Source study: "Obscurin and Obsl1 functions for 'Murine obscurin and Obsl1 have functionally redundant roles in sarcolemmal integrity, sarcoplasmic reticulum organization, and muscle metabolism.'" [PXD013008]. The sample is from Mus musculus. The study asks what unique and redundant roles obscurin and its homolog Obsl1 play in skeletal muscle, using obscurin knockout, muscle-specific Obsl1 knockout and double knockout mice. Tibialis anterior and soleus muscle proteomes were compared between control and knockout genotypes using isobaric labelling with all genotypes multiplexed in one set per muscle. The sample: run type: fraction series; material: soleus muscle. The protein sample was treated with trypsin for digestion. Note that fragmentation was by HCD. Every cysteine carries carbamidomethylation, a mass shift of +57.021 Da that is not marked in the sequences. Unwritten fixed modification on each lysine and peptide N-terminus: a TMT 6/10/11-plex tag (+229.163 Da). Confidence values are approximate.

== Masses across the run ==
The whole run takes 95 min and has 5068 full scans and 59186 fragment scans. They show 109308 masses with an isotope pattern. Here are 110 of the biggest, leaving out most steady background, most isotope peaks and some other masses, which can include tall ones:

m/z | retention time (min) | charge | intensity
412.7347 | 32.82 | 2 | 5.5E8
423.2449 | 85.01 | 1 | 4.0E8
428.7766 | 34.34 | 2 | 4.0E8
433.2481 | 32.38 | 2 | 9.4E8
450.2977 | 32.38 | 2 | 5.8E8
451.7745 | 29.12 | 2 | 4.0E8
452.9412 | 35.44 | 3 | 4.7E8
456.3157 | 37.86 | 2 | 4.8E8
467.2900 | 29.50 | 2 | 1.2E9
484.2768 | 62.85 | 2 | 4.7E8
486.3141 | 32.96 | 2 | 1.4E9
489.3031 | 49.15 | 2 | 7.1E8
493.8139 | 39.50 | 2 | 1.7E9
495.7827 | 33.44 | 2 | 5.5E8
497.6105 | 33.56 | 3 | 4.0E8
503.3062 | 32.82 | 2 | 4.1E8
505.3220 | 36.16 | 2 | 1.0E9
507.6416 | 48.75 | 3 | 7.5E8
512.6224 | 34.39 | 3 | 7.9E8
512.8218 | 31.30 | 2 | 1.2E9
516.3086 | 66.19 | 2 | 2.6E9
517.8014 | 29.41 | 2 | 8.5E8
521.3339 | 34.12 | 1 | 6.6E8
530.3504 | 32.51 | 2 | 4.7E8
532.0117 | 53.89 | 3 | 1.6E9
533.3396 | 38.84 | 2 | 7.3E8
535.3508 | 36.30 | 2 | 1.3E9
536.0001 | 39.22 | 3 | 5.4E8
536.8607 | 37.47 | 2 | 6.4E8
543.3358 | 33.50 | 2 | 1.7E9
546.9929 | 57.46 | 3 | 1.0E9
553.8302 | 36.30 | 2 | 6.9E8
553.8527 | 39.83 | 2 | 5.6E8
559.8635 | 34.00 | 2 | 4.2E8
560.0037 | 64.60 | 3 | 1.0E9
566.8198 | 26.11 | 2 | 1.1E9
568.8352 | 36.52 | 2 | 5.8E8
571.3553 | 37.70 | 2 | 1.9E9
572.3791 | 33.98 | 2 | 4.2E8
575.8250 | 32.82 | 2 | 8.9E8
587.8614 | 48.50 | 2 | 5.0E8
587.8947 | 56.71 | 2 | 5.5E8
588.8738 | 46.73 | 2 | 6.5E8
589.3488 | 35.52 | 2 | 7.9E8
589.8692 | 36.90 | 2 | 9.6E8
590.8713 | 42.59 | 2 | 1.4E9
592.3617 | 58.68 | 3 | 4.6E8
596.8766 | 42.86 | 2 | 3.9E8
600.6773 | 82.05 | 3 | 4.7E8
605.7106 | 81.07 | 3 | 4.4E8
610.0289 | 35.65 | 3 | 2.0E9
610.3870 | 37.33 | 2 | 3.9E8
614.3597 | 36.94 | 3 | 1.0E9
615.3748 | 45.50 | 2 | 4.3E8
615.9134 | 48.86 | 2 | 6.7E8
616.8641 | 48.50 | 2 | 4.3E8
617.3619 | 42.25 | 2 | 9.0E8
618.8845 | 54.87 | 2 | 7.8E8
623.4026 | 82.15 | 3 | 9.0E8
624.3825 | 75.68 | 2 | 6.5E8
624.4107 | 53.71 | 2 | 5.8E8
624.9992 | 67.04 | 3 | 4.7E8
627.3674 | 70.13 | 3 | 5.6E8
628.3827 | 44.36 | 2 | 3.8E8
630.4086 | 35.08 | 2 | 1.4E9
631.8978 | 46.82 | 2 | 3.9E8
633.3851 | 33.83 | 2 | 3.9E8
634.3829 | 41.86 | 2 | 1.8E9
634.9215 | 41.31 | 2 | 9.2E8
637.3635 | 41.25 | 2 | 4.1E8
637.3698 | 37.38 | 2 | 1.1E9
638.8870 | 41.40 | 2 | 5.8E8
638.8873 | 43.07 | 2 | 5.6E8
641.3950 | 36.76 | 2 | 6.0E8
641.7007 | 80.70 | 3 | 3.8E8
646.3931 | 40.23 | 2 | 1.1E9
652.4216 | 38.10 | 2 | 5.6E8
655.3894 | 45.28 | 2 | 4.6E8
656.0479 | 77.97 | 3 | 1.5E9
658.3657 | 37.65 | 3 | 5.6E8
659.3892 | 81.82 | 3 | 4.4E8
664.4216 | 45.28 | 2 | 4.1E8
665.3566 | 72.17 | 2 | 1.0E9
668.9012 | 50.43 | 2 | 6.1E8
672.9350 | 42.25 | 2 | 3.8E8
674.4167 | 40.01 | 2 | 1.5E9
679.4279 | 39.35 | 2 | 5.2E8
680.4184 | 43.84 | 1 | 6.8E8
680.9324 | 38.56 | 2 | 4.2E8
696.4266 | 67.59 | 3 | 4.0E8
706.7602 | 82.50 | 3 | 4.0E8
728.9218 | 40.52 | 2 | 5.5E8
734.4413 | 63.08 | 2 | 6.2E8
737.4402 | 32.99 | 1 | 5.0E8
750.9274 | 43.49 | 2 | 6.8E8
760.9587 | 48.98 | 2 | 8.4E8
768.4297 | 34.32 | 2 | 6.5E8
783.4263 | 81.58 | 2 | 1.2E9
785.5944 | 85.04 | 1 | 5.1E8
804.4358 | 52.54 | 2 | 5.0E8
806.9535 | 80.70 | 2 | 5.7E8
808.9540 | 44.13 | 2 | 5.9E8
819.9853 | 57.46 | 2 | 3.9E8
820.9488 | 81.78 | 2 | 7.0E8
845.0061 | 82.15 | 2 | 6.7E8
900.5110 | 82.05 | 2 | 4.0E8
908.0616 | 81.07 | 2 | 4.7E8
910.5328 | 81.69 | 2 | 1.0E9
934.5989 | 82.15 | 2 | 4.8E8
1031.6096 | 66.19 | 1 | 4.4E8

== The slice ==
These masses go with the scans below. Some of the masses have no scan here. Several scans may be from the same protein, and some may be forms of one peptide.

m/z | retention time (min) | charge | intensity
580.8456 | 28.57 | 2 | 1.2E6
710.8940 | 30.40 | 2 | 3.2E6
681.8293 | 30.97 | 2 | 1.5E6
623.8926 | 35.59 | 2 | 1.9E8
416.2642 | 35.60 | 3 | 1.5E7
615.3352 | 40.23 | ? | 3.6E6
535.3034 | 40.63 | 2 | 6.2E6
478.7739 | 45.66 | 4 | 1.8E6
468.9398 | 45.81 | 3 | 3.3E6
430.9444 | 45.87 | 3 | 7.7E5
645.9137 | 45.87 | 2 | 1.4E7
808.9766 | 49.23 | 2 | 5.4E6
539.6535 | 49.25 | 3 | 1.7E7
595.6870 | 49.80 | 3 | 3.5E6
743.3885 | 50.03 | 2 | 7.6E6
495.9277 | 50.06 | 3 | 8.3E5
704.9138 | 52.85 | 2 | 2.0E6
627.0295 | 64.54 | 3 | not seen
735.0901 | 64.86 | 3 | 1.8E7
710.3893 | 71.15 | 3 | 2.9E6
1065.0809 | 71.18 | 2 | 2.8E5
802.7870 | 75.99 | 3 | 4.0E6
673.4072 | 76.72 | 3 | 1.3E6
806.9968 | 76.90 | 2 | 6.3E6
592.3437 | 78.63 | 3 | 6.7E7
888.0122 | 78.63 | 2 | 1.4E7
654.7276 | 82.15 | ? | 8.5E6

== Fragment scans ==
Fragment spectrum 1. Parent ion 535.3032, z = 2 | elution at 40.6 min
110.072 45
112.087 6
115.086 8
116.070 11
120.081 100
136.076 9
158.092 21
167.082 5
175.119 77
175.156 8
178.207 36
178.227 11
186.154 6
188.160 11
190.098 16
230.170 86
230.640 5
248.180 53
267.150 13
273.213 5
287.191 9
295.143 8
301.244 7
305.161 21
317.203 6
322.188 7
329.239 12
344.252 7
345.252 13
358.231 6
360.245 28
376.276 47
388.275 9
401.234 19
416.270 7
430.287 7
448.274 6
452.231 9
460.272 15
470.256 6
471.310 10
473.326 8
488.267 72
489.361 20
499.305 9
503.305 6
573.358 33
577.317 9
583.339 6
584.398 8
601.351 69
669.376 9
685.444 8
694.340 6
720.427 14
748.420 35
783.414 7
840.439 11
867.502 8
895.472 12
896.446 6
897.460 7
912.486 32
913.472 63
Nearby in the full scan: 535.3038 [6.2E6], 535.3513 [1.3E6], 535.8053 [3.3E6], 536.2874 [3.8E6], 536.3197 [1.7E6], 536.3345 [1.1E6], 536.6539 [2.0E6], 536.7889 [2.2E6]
Putative peptide: GNSLFFR, probability 0.99
Peak annotations: 175.119 -> y1; 322.188 -> y2; 669.376 -> y5; 783.414 -> y6; 287.191 -> b1; 401.234 -> b2; 488.267 -> b3; 601.351 -> b4; 748.420 -> b5; 158.092 -> y1-NH3; 305.161 -> y2-NH3; 452.231 -> y3-NH3; 470.256 -> b3-H2O; 583.339 -> b4-H2O; 460.272 -> a3; 573.358 -> a4; 720.427 -> a5; 112.087 -> imm R-NH3; 120.081 -> imm F; 230.170 -> cleaved tag

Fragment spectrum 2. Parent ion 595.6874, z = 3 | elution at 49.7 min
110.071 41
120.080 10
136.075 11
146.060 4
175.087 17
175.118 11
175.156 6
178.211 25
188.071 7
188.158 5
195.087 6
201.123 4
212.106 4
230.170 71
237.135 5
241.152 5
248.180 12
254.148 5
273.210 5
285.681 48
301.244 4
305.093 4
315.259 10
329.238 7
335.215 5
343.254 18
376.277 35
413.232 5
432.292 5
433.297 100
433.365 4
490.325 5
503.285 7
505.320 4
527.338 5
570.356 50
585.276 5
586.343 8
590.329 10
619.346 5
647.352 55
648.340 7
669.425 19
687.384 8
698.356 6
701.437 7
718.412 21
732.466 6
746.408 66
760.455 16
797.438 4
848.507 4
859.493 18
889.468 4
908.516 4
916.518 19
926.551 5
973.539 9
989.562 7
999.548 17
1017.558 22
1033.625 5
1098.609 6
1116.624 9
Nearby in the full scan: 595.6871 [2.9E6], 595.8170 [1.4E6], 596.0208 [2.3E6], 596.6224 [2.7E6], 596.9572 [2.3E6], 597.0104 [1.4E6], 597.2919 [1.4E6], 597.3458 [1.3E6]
Putative peptide: LCSGVLGTVVHGK, probability 0.99
Peak annotations: 376.277 -> y1; 433.297 -> y2; 570.356 -> y3; 285.681 -> y3²⁺; 669.425 -> y4; 335.215 -> y4²⁺; 343.254 -> b1; 503.285 -> b2; 746.408 -> b5; 859.493 -> b6; 916.518 -> b7; 1017.558 -> b8; 1116.624 -> b9; 999.548 -> b8-H2O; 1098.609 -> b9-H2O; 315.259 -> a1; 718.412 -> a5; 989.562 -> a8; 195.087 -> internal HG; 201.123 -> internal TV; 237.135 -> internal VH; 305.093 -> internal CSG; 110.071 -> imm H; 230.170 -> cleaved tag

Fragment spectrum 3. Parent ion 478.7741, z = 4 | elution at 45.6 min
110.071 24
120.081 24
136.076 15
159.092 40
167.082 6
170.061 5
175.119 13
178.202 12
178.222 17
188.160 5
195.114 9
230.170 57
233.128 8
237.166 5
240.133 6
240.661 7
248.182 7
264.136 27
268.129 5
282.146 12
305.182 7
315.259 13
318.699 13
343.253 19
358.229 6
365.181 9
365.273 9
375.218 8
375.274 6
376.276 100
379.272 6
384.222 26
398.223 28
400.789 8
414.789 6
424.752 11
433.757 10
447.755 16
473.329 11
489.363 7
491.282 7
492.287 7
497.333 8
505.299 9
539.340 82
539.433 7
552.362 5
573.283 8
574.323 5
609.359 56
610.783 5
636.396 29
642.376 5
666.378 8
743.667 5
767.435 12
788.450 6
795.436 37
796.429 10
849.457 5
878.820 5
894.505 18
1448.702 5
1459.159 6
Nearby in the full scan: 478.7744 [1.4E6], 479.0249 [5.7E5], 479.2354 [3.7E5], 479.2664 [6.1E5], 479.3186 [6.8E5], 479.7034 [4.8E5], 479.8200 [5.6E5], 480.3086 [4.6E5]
Putative peptide: IHEWVPPSTPYK, probability 0.99
Peak annotations: 376.276 -> y1; 539.340 -> y2; 636.396 -> y3; 318.699 -> y3²⁺; 343.253 -> b1; 240.661 -> b2²⁺; 609.359 -> b3; 305.182 -> b3²⁺; 795.436 -> b4; 398.223 -> b4²⁺; 894.505 -> b5; 447.755 -> b5²⁺; 315.259 -> a1; 195.114 -> internal PP; 264.136 -> internal PPS-H2O; 282.146 -> internal PPS; 110.071 -> imm H; 136.076 -> imm Y; 159.092 -> imm W; 230.170 -> cleaved tag

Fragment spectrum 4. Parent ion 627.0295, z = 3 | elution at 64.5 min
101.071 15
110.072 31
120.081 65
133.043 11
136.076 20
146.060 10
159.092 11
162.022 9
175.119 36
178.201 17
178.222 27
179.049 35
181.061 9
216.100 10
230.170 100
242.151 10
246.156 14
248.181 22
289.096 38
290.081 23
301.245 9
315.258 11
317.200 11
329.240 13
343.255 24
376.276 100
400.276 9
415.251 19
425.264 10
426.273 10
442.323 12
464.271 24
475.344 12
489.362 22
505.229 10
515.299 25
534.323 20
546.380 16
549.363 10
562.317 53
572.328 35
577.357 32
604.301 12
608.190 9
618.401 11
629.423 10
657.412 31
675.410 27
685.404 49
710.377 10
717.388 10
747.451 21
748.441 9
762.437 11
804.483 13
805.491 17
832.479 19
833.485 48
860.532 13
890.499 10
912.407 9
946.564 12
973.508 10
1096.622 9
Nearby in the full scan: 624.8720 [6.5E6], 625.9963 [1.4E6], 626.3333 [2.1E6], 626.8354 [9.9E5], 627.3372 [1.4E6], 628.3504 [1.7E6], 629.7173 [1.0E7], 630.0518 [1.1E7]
Putative peptide: ANFLSQQLEEIK isolated at M+1, probability 0.99
Peak annotations: 376.276 -> y1; 489.362 -> y2; 618.401 -> y3; 747.451 -> y4; 860.532 -> y5; 415.251 -> b2; 562.317 -> b3; 675.410 -> b4; 762.437 -> b5; 890.499 -> b6; 534.323 -> a3; 101.071 -> imm Q; 120.081 -> imm F; 230.170 -> cleaved tag

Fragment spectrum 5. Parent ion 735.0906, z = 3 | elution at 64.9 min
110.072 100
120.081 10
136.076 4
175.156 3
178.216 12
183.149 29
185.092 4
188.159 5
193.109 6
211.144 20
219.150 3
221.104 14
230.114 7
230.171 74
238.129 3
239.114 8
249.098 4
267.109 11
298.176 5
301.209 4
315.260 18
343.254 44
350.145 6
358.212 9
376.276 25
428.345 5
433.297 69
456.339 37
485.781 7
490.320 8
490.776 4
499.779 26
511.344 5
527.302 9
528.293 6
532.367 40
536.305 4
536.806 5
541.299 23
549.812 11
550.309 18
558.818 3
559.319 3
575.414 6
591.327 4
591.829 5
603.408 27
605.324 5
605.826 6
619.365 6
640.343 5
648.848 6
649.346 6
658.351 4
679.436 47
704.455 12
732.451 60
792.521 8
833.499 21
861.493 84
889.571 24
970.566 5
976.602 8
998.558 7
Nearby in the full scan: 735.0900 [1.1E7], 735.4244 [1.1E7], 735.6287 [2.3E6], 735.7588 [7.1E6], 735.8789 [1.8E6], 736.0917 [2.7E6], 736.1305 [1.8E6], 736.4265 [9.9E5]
Putative peptide: IIFEEHTQSPIFVGK, probability 0.50; alternatively IIFEEHTQSPLFVGK, probability 0.50
Peak annotations for the first candidate: 376.276 -> y1; 433.297 -> y2; 532.367 -> y3; 679.436 -> y4; 792.521 -> y5; 889.571 -> y6; 976.602 -> y7; 343.254 -> b1; 456.339 -> b2; 603.408 -> b3; 732.451 -> b4; 861.493 -> b5; 998.558 -> b6; 499.779 -> b6²⁺; 550.309 -> b7²⁺; 490.776 -> b6-H2O²⁺; 541.299 -> b7-H2O²⁺; 605.324 -> b8-H2O²⁺; 648.848 -> b9-H2O²⁺; 315.260 -> a1; 428.345 -> a2; 575.414 -> a3; 704.455 -> a4; 833.499 -> a5; 183.149 -> internal PI-CO; 185.092 -> internal SP; 211.144 -> internal PI; 221.104 -> internal HT-H2O; 230.114 -> internal TQ; 239.114 -> internal HT; 249.098 -> internal EH-H2O; 267.109 -> internal EH; 298.176 -> internal SPI; 358.212 -> internal PIF; 110.072 -> imm H; 120.081 -> imm F; 230.171 -> cleaved tag; 605.826 -> b8-H2O²⁺ 13C; 649.346 -> b9-H2O²⁺ 13C

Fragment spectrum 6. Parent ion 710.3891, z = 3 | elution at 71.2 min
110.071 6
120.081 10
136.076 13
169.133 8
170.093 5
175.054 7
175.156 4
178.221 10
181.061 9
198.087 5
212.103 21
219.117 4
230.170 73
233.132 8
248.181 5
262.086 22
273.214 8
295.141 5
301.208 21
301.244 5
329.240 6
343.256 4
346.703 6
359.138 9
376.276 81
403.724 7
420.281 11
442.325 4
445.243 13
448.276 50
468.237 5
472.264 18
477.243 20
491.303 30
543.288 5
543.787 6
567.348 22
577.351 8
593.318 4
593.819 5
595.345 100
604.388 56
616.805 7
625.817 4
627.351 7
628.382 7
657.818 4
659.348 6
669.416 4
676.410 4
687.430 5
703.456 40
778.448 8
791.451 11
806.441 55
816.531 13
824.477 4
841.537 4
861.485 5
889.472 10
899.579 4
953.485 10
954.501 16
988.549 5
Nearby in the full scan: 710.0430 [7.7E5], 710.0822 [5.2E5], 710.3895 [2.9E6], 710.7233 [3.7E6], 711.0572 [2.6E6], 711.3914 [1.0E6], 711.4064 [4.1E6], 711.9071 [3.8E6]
Putative peptide: AFFPNM[Oxidation]VNM[Oxidation]IVLDK, probability 0.99
Peak annotations: 376.276 -> y1; 491.303 -> y2; 604.388 -> y3; 703.456 -> y4; 301.208 -> b1; 448.276 -> b2; 595.345 -> b3; 806.441 -> b5; 899.579 -> y6-CH4SO; 889.472 -> b6-CH4SO; 988.549 -> b7-CH4SO; 273.214 -> a1; 420.281 -> a2; 567.348 -> a3; 778.448 -> a5; 212.103 -> internal PN; 262.086 -> internal NM[Oxidation]; 359.138 -> internal PNM[Oxidation]; 120.081 -> imm F; 230.170 -> cleaved tag

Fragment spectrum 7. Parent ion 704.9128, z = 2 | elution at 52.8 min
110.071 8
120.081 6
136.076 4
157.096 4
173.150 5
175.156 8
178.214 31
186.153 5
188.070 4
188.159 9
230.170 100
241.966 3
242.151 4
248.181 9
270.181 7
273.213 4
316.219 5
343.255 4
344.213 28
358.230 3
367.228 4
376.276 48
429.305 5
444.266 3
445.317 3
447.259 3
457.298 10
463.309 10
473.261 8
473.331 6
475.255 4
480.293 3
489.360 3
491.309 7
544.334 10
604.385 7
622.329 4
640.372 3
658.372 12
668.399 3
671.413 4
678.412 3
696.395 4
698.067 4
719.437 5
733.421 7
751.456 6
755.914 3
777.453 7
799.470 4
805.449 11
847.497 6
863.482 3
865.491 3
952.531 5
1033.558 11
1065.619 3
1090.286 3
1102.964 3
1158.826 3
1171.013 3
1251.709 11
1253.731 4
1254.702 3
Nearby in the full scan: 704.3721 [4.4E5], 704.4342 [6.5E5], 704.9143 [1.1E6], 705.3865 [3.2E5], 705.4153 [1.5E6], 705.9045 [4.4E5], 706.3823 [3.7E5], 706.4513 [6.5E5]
Putative peptide: NLSNFLDK, probability 0.99
Peak annotations: 376.276 -> y1; 491.309 -> y2; 604.385 -> y3; 751.456 -> y4; 865.491 -> y5; 952.531 -> y6; 1065.619 -> y7; 344.213 -> b1; 457.298 -> b2; 544.334 -> b3; 658.372 -> b4; 805.449 -> b5; 1033.558 -> b7; 367.228 -> y4-H2O²⁺; 847.497 -> y5-H2O; 640.372 -> b4-H2O; 316.219 -> a1; 429.305 -> a2; 696.395 -> precursor-NH3²⁺; 120.081 -> imm F; 230.170 -> cleaved tag

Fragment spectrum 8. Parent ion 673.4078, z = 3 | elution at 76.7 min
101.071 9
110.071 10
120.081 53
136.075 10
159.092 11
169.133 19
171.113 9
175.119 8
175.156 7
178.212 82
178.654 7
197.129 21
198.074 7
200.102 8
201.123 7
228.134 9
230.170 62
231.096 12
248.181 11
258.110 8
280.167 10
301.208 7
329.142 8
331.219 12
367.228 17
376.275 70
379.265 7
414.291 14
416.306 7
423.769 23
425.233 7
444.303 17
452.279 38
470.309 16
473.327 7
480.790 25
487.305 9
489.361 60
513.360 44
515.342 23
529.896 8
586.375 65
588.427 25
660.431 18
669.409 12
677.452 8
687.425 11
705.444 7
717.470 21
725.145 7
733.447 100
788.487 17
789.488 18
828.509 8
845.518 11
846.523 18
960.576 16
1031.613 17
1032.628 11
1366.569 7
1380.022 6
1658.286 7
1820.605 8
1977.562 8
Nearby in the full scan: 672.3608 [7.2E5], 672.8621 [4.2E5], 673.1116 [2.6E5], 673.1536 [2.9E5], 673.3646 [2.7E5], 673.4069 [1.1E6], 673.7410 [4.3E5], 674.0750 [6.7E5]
Putative peptide: TIAAFLGGAAAQEVIK, probability 0.99
Peak annotations: 376.275 -> y1; 489.361 -> y2; 588.427 -> y3; 717.470 -> y4; 845.518 -> y5; 331.219 -> b1; 444.303 -> b2; 515.342 -> b3; 586.375 -> b4; 733.447 -> b5; 846.523 -> b6; 960.576 -> b8; 1031.613 -> b9; 828.509 -> b6-H2O; 416.306 -> a2; 171.113 -> internal LG; 200.102 -> internal AQ; 228.134 -> internal LGG; 258.110 -> internal QE; 101.071 -> imm Q; 120.081 -> imm F; 230.170 -> cleaved tag

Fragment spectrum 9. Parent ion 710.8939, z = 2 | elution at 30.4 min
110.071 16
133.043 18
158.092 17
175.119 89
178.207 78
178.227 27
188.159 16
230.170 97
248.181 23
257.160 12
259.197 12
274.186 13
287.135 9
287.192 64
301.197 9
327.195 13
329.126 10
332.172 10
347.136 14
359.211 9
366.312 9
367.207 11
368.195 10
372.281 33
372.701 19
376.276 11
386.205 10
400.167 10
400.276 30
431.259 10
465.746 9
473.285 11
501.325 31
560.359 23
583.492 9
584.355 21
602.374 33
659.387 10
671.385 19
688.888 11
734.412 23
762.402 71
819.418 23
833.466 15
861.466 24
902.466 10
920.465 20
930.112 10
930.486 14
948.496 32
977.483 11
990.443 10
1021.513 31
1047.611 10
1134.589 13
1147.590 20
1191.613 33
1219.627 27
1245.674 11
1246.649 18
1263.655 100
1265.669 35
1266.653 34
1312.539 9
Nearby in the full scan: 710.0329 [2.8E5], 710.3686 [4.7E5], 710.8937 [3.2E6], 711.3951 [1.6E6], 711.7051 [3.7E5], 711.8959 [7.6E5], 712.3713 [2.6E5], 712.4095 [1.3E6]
Putative peptide: GLTTCVSAQVR, probability 0.99
Peak annotations: 175.119 -> y1; 274.186 -> y2; 473.285 -> y4; 659.387 -> y6; 819.418 -> y7; 920.465 -> y8; 1021.513 -> y9; 1134.589 -> y10; 287.192 -> b1; 400.276 -> b2; 501.325 -> b3; 602.374 -> b4; 762.402 -> b5; 861.466 -> b6; 948.496 -> b7; 1147.590 -> b9; 1246.649 -> b10; 158.092 -> y1-NH3; 257.160 -> y2-NH3; 902.466 -> y8-H2O; 584.355 -> b4-H2O; 930.486 -> b7-H2O; 259.197 -> a1; 372.281 -> a2; 734.412 -> a5; 287.135 -> internal SAQ; 329.126 -> internal CVS-H2O; 347.136 -> internal CVS; 386.205 -> internal VSAQ; 133.043 -> imm C(cam); 230.170 -> cleaved tag

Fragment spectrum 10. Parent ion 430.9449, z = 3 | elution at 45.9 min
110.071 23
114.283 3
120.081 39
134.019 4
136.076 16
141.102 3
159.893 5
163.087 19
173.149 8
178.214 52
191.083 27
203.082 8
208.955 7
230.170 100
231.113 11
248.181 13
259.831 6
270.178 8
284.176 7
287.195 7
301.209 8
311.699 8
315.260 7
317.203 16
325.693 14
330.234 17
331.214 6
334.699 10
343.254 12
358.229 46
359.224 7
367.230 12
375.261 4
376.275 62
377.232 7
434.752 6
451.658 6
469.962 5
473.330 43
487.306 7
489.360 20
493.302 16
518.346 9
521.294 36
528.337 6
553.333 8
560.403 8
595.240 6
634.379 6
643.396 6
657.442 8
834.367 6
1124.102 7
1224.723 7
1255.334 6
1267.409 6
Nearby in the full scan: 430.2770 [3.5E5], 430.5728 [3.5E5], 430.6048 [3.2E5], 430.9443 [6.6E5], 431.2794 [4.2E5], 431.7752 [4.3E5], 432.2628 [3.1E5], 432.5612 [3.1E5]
Putative peptide: QYLPALK, probability 0.99
Peak annotations: 376.275 -> y1; 489.360 -> y2; 560.403 -> y3; 657.442 -> y4; 358.229 -> b1; 521.294 -> b2; 634.379 -> b3; 330.234 -> a1; 493.302 -> a2; 136.076 -> imm Y; 230.170 -> cleaved tag

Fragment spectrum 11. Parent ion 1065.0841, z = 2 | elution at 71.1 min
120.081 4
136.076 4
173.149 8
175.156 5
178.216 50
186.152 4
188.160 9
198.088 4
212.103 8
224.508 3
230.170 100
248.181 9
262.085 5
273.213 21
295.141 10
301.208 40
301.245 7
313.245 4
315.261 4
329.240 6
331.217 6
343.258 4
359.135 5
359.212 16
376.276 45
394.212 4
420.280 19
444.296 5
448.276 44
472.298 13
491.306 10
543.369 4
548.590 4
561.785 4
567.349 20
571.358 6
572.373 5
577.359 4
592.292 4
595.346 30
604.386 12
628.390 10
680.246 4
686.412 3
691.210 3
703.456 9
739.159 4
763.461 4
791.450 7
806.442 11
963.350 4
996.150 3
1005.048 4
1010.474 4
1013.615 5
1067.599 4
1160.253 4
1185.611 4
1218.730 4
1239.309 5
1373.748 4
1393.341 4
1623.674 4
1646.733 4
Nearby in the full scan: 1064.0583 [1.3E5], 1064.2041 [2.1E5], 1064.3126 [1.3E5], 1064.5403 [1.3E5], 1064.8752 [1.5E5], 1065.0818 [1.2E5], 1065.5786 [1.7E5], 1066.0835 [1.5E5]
Same neutral mass as scan 6, in a different charge state and at about the same time. Recurring here: that scan's b1, b2, b3, b5, y1, y2, y3 and y4.
Putative peptide: AFFPNM[Oxidation]VNM[Oxidation]IVLDK, probability 0.99
Peak annotations: 376.276 -> y1; 491.306 -> y2; 604.386 -> y3; 703.456 -> y4; 301.208 -> b1; 448.276 -> b2; 595.346 -> b3; 806.442 -> b5; 1013.615 -> y7-CH4SO; 273.213 -> a1; 420.280 -> a2; 567.349 -> a3; 120.081 -> imm F; 230.170 -> cleaved tag

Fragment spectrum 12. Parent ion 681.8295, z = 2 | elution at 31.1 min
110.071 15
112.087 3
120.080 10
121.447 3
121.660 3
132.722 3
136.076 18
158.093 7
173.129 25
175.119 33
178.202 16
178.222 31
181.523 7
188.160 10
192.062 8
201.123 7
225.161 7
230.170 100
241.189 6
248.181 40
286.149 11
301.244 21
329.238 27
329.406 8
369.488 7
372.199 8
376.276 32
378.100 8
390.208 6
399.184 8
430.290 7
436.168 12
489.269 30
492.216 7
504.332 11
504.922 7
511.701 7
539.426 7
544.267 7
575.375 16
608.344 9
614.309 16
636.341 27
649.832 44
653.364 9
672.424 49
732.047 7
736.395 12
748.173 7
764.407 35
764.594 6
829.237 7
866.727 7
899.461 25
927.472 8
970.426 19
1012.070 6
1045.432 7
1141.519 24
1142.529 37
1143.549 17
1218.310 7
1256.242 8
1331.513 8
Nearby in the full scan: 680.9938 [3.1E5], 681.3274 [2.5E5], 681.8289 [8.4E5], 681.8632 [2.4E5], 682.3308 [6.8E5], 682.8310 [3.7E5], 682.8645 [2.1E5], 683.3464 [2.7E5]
Putative peptide: VCFQYM[Oxidation]NR, probability 0.99
Peak annotations: 175.119 -> y1; 329.238 -> b1; 489.269 -> b2; 636.341 -> b3; 764.407 -> b4; 927.472 -> b5; 158.093 -> y1-NH3; 372.199 -> y3-CH4SO; 970.426 -> y7-CH4SO; 301.244 -> a1; 608.344 -> a3; 899.461 -> a5; 649.832 -> precursor-CH4SO²⁺; 436.168 -> internal CFQ; 112.087 -> imm R-NH3; 120.080 -> imm F; 136.076 -> imm Y; 230.170 -> cleaved tag

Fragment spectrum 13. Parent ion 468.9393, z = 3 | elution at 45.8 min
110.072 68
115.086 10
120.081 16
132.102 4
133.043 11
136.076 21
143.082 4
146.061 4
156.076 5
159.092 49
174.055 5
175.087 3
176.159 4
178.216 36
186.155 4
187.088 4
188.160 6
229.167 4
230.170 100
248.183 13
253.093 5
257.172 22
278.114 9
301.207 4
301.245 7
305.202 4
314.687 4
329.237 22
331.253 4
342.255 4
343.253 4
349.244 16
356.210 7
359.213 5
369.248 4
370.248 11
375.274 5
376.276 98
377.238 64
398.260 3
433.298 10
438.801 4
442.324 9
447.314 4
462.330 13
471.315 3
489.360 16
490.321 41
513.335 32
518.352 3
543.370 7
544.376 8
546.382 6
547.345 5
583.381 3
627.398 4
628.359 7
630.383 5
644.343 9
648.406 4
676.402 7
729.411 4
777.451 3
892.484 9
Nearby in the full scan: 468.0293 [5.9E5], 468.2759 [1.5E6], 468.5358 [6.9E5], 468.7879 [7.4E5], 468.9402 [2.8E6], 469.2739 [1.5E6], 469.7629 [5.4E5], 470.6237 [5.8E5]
Putative peptide: FIWTN[Deamidated]HK, probability 0.99
Peak annotations: 376.276 -> y1; 513.335 -> y2; 257.172 -> y2²⁺; 628.359 -> y3; 314.687 -> y3²⁺; 729.411 -> y4; 377.238 -> b1; 490.321 -> b2; 676.402 -> b3; 777.451 -> b4; 892.484 -> b5; 349.244 -> a1; 462.330 -> a2; 648.406 -> a3; 253.093 -> internal N[Deamidated]H; 110.072 -> imm H; 120.081 -> imm F; 159.092 -> imm W; 230.170 -> cleaved tag

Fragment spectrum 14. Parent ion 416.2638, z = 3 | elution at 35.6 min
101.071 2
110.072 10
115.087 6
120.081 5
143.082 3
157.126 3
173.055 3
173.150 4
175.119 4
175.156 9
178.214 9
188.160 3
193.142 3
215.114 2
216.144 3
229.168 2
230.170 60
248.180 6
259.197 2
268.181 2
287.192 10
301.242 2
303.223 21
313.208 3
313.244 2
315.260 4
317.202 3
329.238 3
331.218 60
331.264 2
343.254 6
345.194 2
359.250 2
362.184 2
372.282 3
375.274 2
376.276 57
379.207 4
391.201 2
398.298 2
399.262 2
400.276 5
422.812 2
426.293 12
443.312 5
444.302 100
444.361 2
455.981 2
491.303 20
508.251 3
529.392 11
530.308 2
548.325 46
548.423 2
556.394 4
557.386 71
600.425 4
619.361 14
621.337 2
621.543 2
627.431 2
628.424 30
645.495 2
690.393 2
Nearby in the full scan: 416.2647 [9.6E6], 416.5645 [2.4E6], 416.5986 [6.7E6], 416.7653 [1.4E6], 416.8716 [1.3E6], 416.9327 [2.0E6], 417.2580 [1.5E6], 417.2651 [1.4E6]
Putative peptide: TLLAAGDK, probability 0.99
Peak annotations: 376.276 -> y1; 491.303 -> y2; 548.325 -> y3; 619.361 -> y4; 690.393 -> y5; 331.218 -> b1; 444.302 -> b2; 557.386 -> b3; 628.424 -> b4; 359.250 -> y1-NH3; 530.308 -> y3-H2O; 426.293 -> b2-H2O; 303.223 -> a1; 529.392 -> a3; 600.425 -> a4; 115.087 -> internal AA-CO; 143.082 -> internal AA; 173.055 -> internal GD; 230.170 -> cleaved tag

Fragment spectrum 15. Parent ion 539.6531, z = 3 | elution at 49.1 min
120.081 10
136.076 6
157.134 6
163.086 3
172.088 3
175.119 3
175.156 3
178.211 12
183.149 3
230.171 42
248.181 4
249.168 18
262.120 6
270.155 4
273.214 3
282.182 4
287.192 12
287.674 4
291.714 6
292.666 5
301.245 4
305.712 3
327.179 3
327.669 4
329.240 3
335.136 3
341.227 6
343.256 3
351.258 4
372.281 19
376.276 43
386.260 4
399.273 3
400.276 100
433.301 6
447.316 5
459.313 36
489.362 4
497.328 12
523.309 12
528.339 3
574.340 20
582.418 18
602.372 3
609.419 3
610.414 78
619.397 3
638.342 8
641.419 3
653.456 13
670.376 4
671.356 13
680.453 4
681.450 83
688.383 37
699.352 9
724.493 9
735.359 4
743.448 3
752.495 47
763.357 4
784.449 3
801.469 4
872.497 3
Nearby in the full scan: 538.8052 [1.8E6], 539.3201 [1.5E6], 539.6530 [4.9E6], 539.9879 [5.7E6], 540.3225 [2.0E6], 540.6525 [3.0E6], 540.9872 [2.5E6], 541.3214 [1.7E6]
Putative peptide: GLPIAAINDM[Oxidation]K, probability 0.99
Peak annotations: 376.276 -> y1; 523.309 -> y2; 638.342 -> y3; 287.192 -> b1; 400.276 -> b2; 497.328 -> b3; 610.414 -> b4; 681.450 -> b5; 752.495 -> b6; 459.313 -> y2-CH4SO; 574.340 -> y3-CH4SO; 688.383 -> y4-CH4SO; 735.359 -> y4-NH3; 801.469 -> y5-CH4SO; 372.281 -> a2; 582.418 -> a4; 653.456 -> a5; 724.493 -> a6; 282.182 -> internal PIA; 230.171 -> cleaved tag

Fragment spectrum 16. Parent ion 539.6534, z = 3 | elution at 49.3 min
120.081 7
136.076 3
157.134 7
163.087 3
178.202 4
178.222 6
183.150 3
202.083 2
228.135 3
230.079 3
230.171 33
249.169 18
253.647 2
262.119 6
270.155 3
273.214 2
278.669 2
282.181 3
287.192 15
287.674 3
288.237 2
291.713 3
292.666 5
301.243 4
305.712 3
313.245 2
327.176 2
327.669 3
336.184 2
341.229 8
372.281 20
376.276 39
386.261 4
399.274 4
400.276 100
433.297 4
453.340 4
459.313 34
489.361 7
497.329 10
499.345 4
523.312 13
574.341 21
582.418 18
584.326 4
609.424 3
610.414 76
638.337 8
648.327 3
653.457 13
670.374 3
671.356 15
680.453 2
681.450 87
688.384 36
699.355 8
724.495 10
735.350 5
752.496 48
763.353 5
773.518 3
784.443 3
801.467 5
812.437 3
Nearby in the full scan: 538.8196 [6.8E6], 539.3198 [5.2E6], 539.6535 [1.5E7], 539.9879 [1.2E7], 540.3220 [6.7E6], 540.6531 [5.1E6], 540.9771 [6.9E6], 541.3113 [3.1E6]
Same precursor as scan 15 and at about the same time. Shared peaks include that scan's b1, b2, b3, b4, b5, y1, y2 and y3.
Putative peptide: GLPIAAINDM[Oxidation]K, probability 0.99
Peak annotations: 376.276 -> y1; 523.312 -> y2; 638.337 -> y3; 287.192 -> b1; 400.276 -> b2; 497.329 -> b3; 610.414 -> b4; 681.450 -> b5; 459.313 -> y2-CH4SO; 253.647 -> y2-NH3²⁺; 574.341 -> y3-CH4SO; 688.384 -> y4-CH4SO; 735.350 -> y4-NH3; 801.467 -> y5-CH4SO; 372.281 -> a2; 582.418 -> a4; 653.457 -> a5; 202.083 -> internal ND-CO; 228.135 -> internal IN; 230.079 -> internal ND; 282.181 -> internal PIA; 230.171 -> cleaved tag

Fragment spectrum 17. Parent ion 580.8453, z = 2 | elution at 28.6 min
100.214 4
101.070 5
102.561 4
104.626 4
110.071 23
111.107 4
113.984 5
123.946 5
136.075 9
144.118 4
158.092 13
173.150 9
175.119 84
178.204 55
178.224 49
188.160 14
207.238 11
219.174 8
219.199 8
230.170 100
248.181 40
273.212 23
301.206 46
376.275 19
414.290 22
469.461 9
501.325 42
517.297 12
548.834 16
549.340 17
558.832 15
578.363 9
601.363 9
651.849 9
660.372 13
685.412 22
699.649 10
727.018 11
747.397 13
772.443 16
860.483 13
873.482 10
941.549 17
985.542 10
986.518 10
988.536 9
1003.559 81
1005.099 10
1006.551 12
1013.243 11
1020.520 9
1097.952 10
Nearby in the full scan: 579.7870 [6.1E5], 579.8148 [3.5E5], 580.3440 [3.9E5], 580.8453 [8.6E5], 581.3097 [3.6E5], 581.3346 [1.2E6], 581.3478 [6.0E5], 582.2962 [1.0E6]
Putative peptide: ALSPSSTLR, probability 0.99
Peak annotations: 175.119 -> y1; 660.372 -> y6; 747.397 -> y7; 860.483 -> y8; 301.206 -> b1; 414.290 -> b2; 501.325 -> b3; 685.412 -> b5; 772.443 -> b6; 873.482 -> b7; 158.092 -> y1-NH3; 273.212 -> a1; 230.170 -> cleaved tag

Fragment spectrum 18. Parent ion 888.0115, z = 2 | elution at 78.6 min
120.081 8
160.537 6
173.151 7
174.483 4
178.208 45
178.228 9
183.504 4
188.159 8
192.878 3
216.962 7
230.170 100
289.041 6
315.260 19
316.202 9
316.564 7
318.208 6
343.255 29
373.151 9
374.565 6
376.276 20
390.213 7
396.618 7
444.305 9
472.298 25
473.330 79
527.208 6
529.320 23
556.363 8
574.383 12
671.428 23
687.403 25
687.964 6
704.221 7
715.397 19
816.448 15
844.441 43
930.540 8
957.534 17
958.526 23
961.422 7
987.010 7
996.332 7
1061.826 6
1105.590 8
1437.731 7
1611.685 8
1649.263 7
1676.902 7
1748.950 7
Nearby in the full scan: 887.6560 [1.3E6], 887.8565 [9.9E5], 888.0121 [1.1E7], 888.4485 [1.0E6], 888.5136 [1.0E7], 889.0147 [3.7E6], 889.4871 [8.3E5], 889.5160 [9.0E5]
Putative peptide: LEGWELFPTPK, probability 0.99
Peak annotations: 376.276 -> y1; 473.330 -> y2; 574.383 -> y3; 671.428 -> y4; 343.255 -> b1; 472.298 -> b2; 529.320 -> b3; 715.397 -> b4; 844.441 -> b5; 957.534 -> b6; 556.363 -> y3-H2O; 315.260 -> a1; 444.305 -> a2; 687.403 -> a4; 816.448 -> a5; 373.151 -> internal EGW; 120.081 -> imm F; 230.170 -> cleaved tag

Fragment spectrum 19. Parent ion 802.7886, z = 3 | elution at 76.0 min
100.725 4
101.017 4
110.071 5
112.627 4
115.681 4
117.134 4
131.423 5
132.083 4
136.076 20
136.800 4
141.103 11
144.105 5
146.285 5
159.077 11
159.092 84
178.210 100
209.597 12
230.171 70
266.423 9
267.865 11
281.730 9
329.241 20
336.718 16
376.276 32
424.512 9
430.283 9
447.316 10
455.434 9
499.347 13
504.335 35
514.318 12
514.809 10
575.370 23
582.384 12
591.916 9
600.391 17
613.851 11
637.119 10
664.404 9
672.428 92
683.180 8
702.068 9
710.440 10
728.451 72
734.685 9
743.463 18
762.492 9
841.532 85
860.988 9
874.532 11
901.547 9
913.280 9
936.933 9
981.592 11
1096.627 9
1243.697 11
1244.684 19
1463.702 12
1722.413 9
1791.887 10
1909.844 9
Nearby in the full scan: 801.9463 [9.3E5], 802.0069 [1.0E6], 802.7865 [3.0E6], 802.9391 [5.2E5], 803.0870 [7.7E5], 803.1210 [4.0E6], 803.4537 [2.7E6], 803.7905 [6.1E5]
Putative peptide: VLGTQLWTDVYSAAPAGAK, probability 0.99
Peak annotations: 376.276 -> y1; 447.316 -> y2; 504.335 -> y3; 575.370 -> y4; 672.428 -> y5; 336.718 -> y5²⁺; 743.463 -> y6; 901.547 -> y8; 329.241 -> b1; 499.347 -> b3; 600.391 -> b4; 728.451 -> b5; 841.532 -> b6; 1243.697 -> b9; 430.283 -> y2-NH3; 582.384 -> b4-H2O; 710.440 -> b5-H2O; 159.077 -> internal GT; 136.076 -> imm Y; 159.092 -> imm W; 230.171 -> cleaved tag

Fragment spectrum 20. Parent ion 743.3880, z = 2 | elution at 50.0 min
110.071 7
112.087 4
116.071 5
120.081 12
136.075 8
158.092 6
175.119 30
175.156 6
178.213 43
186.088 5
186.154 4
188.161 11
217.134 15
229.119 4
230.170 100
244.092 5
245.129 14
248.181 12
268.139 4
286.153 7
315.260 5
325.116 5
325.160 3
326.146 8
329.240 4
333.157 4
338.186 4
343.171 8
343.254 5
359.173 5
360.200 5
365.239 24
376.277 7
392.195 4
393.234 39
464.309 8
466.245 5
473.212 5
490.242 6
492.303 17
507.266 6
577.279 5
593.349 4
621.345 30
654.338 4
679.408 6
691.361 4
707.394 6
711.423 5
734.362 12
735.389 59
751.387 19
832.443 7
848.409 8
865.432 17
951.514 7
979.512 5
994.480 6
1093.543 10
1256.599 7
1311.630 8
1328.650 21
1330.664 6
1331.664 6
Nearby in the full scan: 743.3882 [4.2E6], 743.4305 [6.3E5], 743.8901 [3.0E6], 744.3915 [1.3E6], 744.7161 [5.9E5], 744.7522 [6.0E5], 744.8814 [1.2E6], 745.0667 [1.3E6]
Putative peptide: YVENPFFGQR, probability 0.99
Peak annotations: 175.119 -> y1; 360.200 -> y3; 507.266 -> y4; 654.338 -> y5; 751.387 -> y6; 865.432 -> y7; 994.480 -> y8; 1093.543 -> y9; 393.234 -> b1; 492.303 -> b2; 621.345 -> b3; 735.389 -> b4; 832.443 -> b5; 979.512 -> b6; 158.092 -> y1-NH3; 286.153 -> y2-NH3; 343.171 -> y3-NH3; 490.242 -> y4-NH3; 734.362 -> y6-NH3; 848.409 -> y7-NH3; 365.239 -> a1; 464.309 -> a2; 593.349 -> a3; 707.394 -> a4; 951.514 -> a6; 186.088 -> internal GQ; 217.134 -> internal PF-CO; 229.119 -> internal VE; 244.092 -> internal EN; 245.129 -> internal PF; 333.157 -> internal FGQ; 359.173 -> internal NPF; 392.195 -> internal PFF; 577.279 -> internal PFFGQ; 112.087 -> imm R-NH3; 120.081 -> imm F; 136.075 -> imm Y; 230.170 -> cleaved tag

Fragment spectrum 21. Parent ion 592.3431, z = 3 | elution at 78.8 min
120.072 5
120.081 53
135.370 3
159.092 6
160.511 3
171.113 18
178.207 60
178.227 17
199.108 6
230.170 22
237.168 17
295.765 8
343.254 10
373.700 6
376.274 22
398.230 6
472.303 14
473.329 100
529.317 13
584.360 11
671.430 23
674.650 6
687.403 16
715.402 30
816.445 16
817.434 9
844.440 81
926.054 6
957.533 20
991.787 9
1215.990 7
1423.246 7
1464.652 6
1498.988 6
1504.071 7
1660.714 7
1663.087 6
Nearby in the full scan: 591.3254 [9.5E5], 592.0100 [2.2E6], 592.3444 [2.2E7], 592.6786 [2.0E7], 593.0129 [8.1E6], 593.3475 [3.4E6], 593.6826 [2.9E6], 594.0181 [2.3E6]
The same neutral mass as scan 18, at another charge and at about the same time. Recurring here: that scan's b2, b3, b4, b5, b6, y1, y2 and y4.
Putative peptide: LEGWELFPTPK, probability 0.99
Peak annotations: 376.274 -> y1; 473.329 -> y2; 237.168 -> y2²⁺; 671.430 -> y4; 343.254 -> b1; 472.303 -> b2; 529.317 -> b3; 715.402 -> b4; 844.440 -> b5; 957.533 -> b6; 687.403 -> a4; 816.445 -> a5; 171.113 -> internal PT-CO; 199.108 -> internal PT; 120.081 -> imm F; 159.092 -> imm W; 230.170 -> cleaved tag

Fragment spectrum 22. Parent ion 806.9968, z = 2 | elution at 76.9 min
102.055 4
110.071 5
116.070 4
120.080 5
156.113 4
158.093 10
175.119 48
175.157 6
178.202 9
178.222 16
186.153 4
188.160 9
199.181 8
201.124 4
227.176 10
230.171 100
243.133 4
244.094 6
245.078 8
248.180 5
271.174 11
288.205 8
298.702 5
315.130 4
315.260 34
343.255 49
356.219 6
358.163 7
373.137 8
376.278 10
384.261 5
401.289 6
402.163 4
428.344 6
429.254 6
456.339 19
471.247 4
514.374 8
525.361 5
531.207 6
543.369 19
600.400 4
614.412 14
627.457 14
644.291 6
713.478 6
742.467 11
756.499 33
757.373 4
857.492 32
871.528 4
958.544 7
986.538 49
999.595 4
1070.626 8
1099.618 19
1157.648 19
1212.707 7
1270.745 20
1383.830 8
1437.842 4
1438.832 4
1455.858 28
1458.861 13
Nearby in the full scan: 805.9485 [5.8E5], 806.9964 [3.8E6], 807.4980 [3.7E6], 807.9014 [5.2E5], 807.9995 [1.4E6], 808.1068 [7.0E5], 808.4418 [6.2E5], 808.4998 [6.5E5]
Putative peptide: LLSAQDEILLLR, probability 0.99
Peak annotations: 175.119 -> y1; 288.205 -> y2; 401.289 -> y3; 514.374 -> y4; 627.457 -> y5; 756.499 -> y6; 871.528 -> y7; 999.595 -> y8; 1070.626 -> y9; 1157.648 -> y10; 1270.745 -> y11; 343.255 -> b1; 456.339 -> b2; 543.369 -> b3; 614.412 -> b4; 742.467 -> b5; 857.492 -> b6; 986.538 -> b7; 1099.618 -> b8; 1212.707 -> b9; 158.093 -> y1-NH3; 271.174 -> y2-NH3; 384.261 -> y3-NH3; 525.361 -> b3-H2O; 315.260 -> a1; 428.344 -> a2; 958.544 -> a7; 199.181 -> internal IL-CO; 201.124 -> internal LS; 227.176 -> internal IL; 243.133 -> internal EI; 244.094 -> internal QD; 245.078 -> internal DE; 315.130 -> internal AQD; 356.219 -> internal EIL; 358.163 -> internal DEI; 373.137 -> internal QDE; 402.163 -> internal SAQD; 471.247 -> internal DEIL; 102.055 -> imm E; 230.171 -> cleaved tag

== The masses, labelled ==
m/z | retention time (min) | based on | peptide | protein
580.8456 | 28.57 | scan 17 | ALSPSSTLR | Padi2
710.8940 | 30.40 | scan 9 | GLTTCVSAQVR | Ndufa11
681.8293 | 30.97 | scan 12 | VCFQYM[Oxidation]NR | Padi2
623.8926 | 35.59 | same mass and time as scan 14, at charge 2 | TLLAAGDK | Pvalb
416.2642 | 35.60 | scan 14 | TLLAAGDK | Pvalb
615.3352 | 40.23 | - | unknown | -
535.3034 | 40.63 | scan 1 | GNSLFFR | Mtch2
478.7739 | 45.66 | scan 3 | IHEWVPPSTPYK | Ndufa12
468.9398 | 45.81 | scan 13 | FIWTN[Deamidated]HK | Ndufa12
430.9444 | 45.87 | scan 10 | QYLPALK | Fga
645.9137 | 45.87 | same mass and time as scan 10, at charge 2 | QYLPALK | Fga
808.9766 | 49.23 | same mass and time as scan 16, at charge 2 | GLPIAAINDM[Oxidation]K | Mpc1
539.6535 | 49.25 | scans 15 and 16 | GLPIAAINDM[Oxidation]K | Mpc1
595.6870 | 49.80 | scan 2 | LCSGVLGTVVHGK | Mtch2
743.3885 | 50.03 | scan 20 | YVENPFFGQR | Padi2
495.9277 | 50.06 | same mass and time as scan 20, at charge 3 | YVENPFFGQR | Padi2
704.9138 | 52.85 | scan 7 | NLSNFLDK | Picalm (or a close relative)
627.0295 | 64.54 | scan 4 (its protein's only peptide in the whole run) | ANFLSQQLEEIK isolated at M+1 | Filip1 (rests on one peptide)
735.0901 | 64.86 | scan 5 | IIFEEHTQSPIFVGK (I or L uncertain) | Serpina1b (or a close relative)
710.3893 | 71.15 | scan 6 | AFFPNM[Oxidation]VNM[Oxidation]IVLDK | Padi2
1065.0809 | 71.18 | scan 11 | AFFPNM[Oxidation]VNM[Oxidation]IVLDK | Padi2
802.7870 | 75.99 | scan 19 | VLGTQLWTDVYSAAPAGAK | Padi2
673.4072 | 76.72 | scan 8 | TIAAFLGGAAAQEVIK | Nae1
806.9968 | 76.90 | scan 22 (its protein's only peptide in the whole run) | LLSAQDEILLLR | Slmap (rests on one peptide)
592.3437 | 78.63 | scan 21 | LEGWELFPTPK | Ndufa11
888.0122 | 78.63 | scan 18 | LEGWELFPTPK | Ndufa11
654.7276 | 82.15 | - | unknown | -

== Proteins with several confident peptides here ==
- Scans 1 and 2: 2 peptides of Mitochondrial carrier homolog 2 (Mtch2, Q791V5). These scans cover residues 78-90 and 281-287 of its 303 residues.
- Scans 3 and 13: 2 peptides of NADH dehydrogenase [ubiquinone] 1 alpha subcomplex subunit 12 (Ndufa12, Q7TMF3). These scans cover residues 108-114 and 134-145 of its 145 residues.
- Scans 6, 11, 12, 17, 19 and 20: 5 peptides of Protein-arginine deiminase type-2 (Padi2, Q08642). These scans cover residues 28-46, 78-86, 224-233, 345-352 and 591-604 of its 673 residues.
- Scans 9, 18 and 21: 2 peptides of NADH dehydrogenase [ubiquinone] 1 alpha subcomplex subunit 11 (Ndufa11, Q9D8B4). These scans cover residues 71-81 and 130-140 of its 141 residues.